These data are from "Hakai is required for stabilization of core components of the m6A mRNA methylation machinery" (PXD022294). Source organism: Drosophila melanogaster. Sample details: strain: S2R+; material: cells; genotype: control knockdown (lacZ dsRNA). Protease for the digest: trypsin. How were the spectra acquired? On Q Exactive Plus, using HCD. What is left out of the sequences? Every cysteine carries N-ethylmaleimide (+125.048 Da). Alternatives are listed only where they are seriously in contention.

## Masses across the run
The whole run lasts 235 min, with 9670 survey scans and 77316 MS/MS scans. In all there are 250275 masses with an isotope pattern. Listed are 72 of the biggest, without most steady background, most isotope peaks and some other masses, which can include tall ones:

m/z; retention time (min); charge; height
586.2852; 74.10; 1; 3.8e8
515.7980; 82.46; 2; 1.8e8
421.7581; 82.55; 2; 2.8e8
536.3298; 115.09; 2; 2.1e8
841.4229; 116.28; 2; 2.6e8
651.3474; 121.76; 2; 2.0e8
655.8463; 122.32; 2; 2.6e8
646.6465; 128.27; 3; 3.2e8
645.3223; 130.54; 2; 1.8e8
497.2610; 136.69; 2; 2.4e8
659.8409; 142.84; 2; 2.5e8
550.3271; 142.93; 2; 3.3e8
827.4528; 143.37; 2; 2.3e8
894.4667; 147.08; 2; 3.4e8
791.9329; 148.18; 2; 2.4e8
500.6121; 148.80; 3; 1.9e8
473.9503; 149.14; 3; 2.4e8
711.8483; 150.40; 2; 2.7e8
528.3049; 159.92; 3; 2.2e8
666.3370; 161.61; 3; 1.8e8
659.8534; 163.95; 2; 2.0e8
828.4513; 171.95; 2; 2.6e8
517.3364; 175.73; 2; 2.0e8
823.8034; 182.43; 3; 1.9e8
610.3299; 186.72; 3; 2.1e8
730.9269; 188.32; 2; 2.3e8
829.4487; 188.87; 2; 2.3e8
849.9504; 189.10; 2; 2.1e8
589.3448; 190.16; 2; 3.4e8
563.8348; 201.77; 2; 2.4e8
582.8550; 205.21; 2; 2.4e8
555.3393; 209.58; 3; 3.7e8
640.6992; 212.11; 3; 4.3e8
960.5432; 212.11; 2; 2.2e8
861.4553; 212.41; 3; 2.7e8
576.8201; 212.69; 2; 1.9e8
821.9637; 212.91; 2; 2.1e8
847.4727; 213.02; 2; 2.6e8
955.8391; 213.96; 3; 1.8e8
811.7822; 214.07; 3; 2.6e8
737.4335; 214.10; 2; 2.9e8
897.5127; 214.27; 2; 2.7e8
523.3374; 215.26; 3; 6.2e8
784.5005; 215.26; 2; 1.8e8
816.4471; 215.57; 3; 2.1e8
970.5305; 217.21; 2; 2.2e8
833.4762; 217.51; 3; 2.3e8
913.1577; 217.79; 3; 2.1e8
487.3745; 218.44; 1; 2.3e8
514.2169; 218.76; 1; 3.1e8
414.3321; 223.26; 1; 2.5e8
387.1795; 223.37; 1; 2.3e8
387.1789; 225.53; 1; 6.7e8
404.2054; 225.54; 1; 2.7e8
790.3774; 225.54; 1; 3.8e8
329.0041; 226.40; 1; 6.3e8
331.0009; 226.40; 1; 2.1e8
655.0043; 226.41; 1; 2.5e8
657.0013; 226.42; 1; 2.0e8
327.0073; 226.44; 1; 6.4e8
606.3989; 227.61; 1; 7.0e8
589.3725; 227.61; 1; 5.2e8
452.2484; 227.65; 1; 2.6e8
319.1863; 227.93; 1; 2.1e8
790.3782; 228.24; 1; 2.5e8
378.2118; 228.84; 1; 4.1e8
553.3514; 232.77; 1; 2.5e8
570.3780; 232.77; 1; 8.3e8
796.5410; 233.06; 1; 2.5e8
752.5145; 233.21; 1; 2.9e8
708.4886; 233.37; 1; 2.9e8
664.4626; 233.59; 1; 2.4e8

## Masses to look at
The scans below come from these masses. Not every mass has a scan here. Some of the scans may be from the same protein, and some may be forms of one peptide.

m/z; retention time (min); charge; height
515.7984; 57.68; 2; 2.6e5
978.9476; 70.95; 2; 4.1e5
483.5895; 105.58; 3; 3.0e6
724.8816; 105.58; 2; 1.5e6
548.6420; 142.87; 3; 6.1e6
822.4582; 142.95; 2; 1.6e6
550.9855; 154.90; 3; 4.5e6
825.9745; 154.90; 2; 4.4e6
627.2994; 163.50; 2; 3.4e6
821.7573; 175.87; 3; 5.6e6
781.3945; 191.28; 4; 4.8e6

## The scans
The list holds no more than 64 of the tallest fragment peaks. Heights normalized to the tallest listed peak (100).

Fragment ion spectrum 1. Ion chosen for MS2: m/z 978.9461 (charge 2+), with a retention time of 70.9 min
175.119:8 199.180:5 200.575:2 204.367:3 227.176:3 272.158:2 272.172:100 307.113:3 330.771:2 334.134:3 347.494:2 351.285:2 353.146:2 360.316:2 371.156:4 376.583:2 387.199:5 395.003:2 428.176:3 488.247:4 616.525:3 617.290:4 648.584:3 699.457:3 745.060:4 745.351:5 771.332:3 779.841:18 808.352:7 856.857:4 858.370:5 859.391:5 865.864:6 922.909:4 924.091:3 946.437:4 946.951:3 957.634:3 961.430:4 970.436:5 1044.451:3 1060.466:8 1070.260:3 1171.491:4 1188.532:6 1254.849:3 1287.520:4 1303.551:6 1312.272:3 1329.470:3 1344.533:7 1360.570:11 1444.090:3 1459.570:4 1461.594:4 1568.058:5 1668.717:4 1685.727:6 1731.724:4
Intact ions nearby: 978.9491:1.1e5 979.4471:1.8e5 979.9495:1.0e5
Annotation: y2 at 272.172, y14 2+ at 779.841, y12 at 1360.570, y9 at 1060.466, y1 at 175.119, y15 2+ at 808.352, y16 2+ at 865.864, y10 at 1188.532, b16 at 1685.727, y11 at 1303.551, a2 at 199.180, parent-NH3 2+ at 970.436, y7 at 859.391, y6 at 745.351, y3 at 387.199, y5 at 617.290, int DGPT at 371.156, y16-H2O 2+ at 856.857, y10-NH3 at 1171.491, y4 at 488.247, y14-NH3 2+ at 771.332, b2 at 227.176
Proposed sequence: LLDGPTGDQNSNQETDPR - 99%

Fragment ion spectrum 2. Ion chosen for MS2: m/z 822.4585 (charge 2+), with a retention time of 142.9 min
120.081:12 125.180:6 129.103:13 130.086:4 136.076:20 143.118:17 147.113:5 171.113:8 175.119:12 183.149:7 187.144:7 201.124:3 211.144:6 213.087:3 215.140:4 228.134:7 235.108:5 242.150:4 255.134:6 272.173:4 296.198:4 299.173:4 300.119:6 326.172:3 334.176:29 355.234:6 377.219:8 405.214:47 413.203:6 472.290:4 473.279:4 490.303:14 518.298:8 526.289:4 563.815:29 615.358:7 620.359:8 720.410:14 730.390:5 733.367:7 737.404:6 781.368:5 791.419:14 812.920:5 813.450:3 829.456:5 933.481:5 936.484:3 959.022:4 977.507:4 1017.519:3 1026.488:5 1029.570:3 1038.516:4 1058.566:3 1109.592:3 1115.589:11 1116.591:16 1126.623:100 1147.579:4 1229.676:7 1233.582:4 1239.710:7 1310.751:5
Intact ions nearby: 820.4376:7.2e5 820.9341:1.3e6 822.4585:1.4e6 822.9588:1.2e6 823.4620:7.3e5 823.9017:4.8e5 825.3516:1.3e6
Annotation: y10 at 1126.623, b4 at 405.214, b3 at 334.176, y10 2+ at 563.815, immonium Y at 136.076, a2 at 143.118, a5 at 490.303, y1 at 175.119, b2 at 171.113, b5 at 518.298, a4 at 377.219, y11 2+ at 620.359, y11 at 1239.710, b6 at 615.358, int LP-CO at 183.149, y13 2+ at 737.404, int LP at 211.144, y7 at 829.456, y12 at 1310.751, y6 at 730.390, int YA at 235.108, y2 at 272.173, b10 at 1029.570, int SL at 201.124, parent-H2O 2+ at 813.450, y10-NH3 at 1109.592
Proposed sequence: GLYALPSLVDKNTPR - 99%

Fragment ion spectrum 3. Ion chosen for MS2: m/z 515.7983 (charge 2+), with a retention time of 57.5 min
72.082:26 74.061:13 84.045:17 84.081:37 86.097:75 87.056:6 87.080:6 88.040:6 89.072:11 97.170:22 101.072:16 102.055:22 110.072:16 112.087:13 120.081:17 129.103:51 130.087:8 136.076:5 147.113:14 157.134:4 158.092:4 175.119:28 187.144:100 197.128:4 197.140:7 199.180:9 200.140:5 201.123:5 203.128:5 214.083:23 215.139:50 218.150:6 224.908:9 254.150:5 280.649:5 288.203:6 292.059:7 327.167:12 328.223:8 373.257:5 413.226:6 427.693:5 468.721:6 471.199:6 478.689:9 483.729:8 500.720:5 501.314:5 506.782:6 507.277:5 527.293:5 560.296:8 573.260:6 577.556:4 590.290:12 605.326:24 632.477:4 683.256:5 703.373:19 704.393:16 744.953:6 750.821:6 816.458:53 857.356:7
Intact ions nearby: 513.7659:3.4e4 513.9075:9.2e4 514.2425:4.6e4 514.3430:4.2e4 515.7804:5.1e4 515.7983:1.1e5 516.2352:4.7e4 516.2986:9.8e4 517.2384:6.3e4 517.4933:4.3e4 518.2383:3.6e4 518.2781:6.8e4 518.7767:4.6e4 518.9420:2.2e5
Annotation: a2 at 187.144, immonium L/I at 86.097, y7 at 816.458, y1-H2O at 129.103, b2 at 215.139, immonium K-NH3 at 84.081, y6 at 703.373, immonium Q-NH3 at 84.045, immonium Q at 101.072, y1 at 147.113, a1 at 74.061, y5 at 590.290, b3 at 328.223, y1-NH3 at 130.087, immonium N at 87.056, y5-NH3 at 573.260, b2-H2O at 197.128
Proposed sequence: TIILQNSNK - 75%

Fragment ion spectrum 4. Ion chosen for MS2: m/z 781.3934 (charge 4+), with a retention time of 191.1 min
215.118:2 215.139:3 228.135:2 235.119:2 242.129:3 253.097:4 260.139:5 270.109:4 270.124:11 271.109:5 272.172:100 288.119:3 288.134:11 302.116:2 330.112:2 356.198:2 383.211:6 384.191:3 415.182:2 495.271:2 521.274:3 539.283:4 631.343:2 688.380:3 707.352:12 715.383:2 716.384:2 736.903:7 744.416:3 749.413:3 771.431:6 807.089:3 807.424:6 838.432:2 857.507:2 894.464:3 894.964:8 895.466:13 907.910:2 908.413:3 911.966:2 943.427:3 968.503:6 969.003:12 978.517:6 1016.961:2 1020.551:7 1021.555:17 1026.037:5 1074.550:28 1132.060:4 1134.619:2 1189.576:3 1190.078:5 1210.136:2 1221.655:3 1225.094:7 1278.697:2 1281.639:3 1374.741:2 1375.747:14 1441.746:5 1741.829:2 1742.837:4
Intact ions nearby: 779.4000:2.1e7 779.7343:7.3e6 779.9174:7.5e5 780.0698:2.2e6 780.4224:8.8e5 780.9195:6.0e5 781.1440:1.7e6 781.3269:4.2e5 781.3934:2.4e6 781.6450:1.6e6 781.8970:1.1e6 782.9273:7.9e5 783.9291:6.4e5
Annotation: y2 at 272.172, int PHFLPD at 707.352, b2 at 288.134, b2-H2O at 270.124, b3-H2O at 383.211, y8 at 978.517, y21 3+ isotope at 807.424, a2 at 260.139, y21 3+ at 807.089, int IADD at 415.182, int PHFL at 495.271, y14 2+ at 838.432, y21 2+ at 1210.136
Proposed sequence: WTIADDPPIVAEHQENVQVPHFLPDPR picked at isotope +2 - 60%

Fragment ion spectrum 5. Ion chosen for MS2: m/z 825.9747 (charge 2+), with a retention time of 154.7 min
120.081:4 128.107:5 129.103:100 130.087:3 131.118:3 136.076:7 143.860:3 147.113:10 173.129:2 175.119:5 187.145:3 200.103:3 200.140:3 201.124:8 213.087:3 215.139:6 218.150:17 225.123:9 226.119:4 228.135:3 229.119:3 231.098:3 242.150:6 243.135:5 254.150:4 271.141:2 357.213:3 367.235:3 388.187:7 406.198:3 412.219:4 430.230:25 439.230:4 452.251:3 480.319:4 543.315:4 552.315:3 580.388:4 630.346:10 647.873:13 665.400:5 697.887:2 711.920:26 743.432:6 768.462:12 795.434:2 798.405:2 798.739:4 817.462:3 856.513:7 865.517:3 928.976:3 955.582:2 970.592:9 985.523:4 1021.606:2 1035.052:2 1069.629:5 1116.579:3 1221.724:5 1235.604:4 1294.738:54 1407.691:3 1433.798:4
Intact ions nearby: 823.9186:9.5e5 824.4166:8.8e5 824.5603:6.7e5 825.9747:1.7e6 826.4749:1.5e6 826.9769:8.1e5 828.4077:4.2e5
Annotation: y1-H2O at 129.103, y12 at 1294.738, y13 2+ at 711.920, y4 at 430.230, y2 at 218.150, y12 2+ at 647.873, y14 2+ at 768.462, y6 at 630.346, y1 at 147.113, a2 at 201.124, y8 at 856.513, y7 at 743.432, int PQNVLI at 665.400, y10 at 1069.629, b11 at 1221.724, int PQNV at 439.230, int PQ at 226.119, y5 at 543.315, y4-H2O at 412.219, b13 at 1433.798, parent-NH3 2+ at 817.462, b3 at 357.213, int PD at 213.087, int PQNVL at 552.315, y1-NH3 at 130.087, y2-H2O at 200.140, b2 at 229.119, b9 at 1021.606, b7 at 795.434, y9 at 955.582
Proposed sequence: DIKPQNVLISLPDAK - 99%

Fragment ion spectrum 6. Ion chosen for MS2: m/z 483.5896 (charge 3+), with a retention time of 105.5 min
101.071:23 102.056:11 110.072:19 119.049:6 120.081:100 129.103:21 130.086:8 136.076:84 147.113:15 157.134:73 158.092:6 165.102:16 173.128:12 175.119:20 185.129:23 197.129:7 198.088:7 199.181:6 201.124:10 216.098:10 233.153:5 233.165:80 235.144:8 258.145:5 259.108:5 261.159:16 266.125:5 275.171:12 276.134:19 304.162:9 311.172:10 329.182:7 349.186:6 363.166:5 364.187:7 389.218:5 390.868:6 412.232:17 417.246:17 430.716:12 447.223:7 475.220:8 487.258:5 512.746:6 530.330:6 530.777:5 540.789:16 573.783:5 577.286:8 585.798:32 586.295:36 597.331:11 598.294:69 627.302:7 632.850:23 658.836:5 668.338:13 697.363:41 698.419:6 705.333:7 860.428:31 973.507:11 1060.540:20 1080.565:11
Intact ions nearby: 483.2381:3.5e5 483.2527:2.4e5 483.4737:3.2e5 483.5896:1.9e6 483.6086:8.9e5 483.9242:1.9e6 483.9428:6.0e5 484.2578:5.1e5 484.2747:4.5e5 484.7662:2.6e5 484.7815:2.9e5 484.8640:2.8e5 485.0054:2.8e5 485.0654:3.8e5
Annotation: immonium F at 120.081, immonium Y at 136.076, a2 at 233.165, y5 at 598.294, y6 at 697.363, y10-NH3 2+ at 586.295, y10-H2O 2+ at 585.798, y7 at 860.428, immonium Q at 101.071, y1-H2O at 129.103, y9 at 1060.540, immonium H at 110.072, int FQ at 276.134, y3 at 412.232, b2 at 261.159, y1 at 147.113, y11 2+ at 668.338, y2 at 275.171, y7 2+ at 430.716, int SL-CO at 173.128, immonium E at 102.056, y8 at 973.507, int QS at 216.098, int QSL-H2O at 311.172, int SL at 201.124, y1-NH3 at 130.086, int QSL at 329.182, int SLY at 364.187, int QS-H2O at 198.088, y6 2+ at 349.186, y8 2+ at 487.258, y2-NH3 at 258.145, b3 at 389.218, y9 2+ at 530.777, int FQS at 363.166, int HQ at 266.125
Proposed sequence: LFQSLYVGEHQK - 99%

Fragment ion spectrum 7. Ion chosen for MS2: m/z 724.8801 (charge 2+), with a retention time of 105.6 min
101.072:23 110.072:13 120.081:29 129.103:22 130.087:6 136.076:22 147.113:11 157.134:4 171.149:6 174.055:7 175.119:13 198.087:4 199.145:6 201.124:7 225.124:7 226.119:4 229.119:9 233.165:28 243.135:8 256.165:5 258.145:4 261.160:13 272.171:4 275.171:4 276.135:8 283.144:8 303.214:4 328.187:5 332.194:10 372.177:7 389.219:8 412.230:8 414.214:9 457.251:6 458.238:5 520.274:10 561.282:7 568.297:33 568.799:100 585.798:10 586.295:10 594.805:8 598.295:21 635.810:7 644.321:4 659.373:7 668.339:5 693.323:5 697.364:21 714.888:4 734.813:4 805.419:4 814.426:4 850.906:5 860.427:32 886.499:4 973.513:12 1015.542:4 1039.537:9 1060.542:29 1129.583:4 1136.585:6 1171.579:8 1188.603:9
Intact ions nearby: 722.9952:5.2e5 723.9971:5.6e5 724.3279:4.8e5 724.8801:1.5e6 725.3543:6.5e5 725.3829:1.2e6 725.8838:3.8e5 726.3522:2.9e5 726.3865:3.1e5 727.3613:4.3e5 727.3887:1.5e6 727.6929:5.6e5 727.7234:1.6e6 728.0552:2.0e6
Same neutral mass as scan 6, at another charge and at about the same time. Shared peaks include that scan's y2, y3, y5, y6, y7, y8, y9 and y11 2+.
Annotation: y7 at 860.427, y9 at 1060.542, immonium F at 120.081, a2 at 233.165, immonium Q at 101.072, immonium Y at 136.076, y1-H2O at 129.103, y5 at 598.295, y6 at 697.364, immonium H at 110.072, b2 at 261.160, y8 at 973.513, y1 at 147.113, y10-NH3 2+ at 586.295, y10-H2O 2+ at 585.798, y10 at 1188.603, y10 2+ at 594.805, y10-NH3 at 1171.579, int FQ at 276.135, b3 at 389.219, y3 at 412.230, int SL at 201.124, y1-NH3 at 130.087, y11 2+ at 668.339, b4-H2O at 458.238, y2 at 275.171, y2-NH3 at 258.145
Proposed sequence: LFQSLYVGEHQK - 99%

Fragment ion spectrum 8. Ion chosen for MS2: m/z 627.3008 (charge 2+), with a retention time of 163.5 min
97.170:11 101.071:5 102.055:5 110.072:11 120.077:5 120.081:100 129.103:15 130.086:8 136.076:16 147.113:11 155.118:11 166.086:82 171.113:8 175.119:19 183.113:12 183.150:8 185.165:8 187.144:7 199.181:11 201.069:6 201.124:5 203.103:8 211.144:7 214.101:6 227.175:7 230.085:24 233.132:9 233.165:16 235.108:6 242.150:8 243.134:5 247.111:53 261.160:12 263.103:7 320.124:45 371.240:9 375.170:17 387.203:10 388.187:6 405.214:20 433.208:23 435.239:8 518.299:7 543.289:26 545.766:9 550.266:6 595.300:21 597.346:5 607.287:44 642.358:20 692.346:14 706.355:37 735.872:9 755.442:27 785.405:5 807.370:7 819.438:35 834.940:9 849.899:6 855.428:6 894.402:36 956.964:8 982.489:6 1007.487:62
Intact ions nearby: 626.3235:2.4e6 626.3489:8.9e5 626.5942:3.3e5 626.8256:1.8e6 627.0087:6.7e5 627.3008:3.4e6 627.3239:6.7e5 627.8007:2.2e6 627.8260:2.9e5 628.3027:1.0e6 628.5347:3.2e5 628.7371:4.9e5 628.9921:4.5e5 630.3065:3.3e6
Annotation: immonium F at 120.081, y8 at 1007.487, b2 at 247.111, y7 at 894.402, parent-CH4SO 2+ at 595.300, y2 at 375.170, y1-H2O at 129.103, y5 at 692.346, b2-CH4SO at 183.113, y1 at 147.113, y1-NH3 at 130.086, y6 at 807.370
Proposed sequence: VM[+15.9949]ISDFGLCK - 99%
Probably co-isolated: GDFILVGDLM[+15.9949]R, charge 2, m/z 626.32; its peaks: y1 at 175.119, b3 at 320.124, b4 at 433.208, y3 at 435.239, y4 at 550.266, y5 at 607.287, y6 at 706.355, y7 at 819.438

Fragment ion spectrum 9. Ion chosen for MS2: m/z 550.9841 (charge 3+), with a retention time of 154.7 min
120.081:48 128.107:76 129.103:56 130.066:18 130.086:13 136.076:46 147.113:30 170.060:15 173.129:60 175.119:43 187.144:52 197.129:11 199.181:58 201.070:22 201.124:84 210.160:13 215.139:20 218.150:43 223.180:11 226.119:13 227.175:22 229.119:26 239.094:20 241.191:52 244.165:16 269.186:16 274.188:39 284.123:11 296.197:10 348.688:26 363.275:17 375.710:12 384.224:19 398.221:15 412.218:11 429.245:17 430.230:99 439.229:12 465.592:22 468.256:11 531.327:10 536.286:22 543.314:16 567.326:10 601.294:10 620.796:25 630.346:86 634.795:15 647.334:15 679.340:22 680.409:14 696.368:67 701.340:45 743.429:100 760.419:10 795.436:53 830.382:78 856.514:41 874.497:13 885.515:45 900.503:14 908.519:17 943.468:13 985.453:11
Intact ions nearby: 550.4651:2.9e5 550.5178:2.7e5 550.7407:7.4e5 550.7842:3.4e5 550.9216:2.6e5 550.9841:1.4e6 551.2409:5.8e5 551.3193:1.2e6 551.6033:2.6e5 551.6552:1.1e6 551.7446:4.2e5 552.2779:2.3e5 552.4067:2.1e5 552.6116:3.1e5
Same neutral mass as scan 5, in a different charge state and at about the same time. The peaks in common include that scan's b7, y1, y2, y4, y5, y6, y7 and y8.
Annotation: y7 at 743.429, y4 at 430.230, y6 at 630.346, a2 at 201.124, b6 at 696.368, y1-H2O at 129.103, b7 at 795.436, y2 at 218.150, y8 at 856.514, y1 at 147.113, b6 2+ at 348.688, b2 at 229.119, b6-NH3 at 679.340, b8 at 908.519, y5 at 543.314, b7 2+ at 398.221, y1-NH3 at 130.086, int PQNV at 439.229, int PDA at 284.123, int KPQN at 468.256, y4-H2O at 412.218
Proposed sequence: DIKPQNVLISLPDAK - 99%

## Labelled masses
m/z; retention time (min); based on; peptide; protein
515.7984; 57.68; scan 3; TIILQNSNK (uncertain); Ire1, if the peptide is right
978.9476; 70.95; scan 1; LLDGPTGDQNSNQETDPR; Ire1
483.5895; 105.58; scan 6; LFQSLYVGEHQK; Ire1
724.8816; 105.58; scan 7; LFQSLYVGEHQK; Ire1
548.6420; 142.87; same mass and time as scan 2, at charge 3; GLYALPSLVDKNTPR; Ire1
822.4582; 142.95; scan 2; GLYALPSLVDKNTPR; Ire1
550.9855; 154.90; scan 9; DIKPQNVLISLPDAK; Ire1
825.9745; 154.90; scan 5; DIKPQNVLISLPDAK; Ire1
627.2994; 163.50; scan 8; VM[+15.9949]ISDFGLCK; Ire1
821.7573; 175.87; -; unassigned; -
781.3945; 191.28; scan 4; WTIADDPPIVAEHQENVQVPHFLPDPR picked at isotope +2 (uncertain); Ire1, if the peptide is right

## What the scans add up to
- Scans 1, 2, 5, 6, 7, 8 and 9: 5 peptides of non-specific serine/threonine protein kinase (Ire1, A8JR46). These scans cover residues 303-329, 338-355, 667-681 and 686-695 of its 1074 residues. Scans 3 and 4 may belong here too.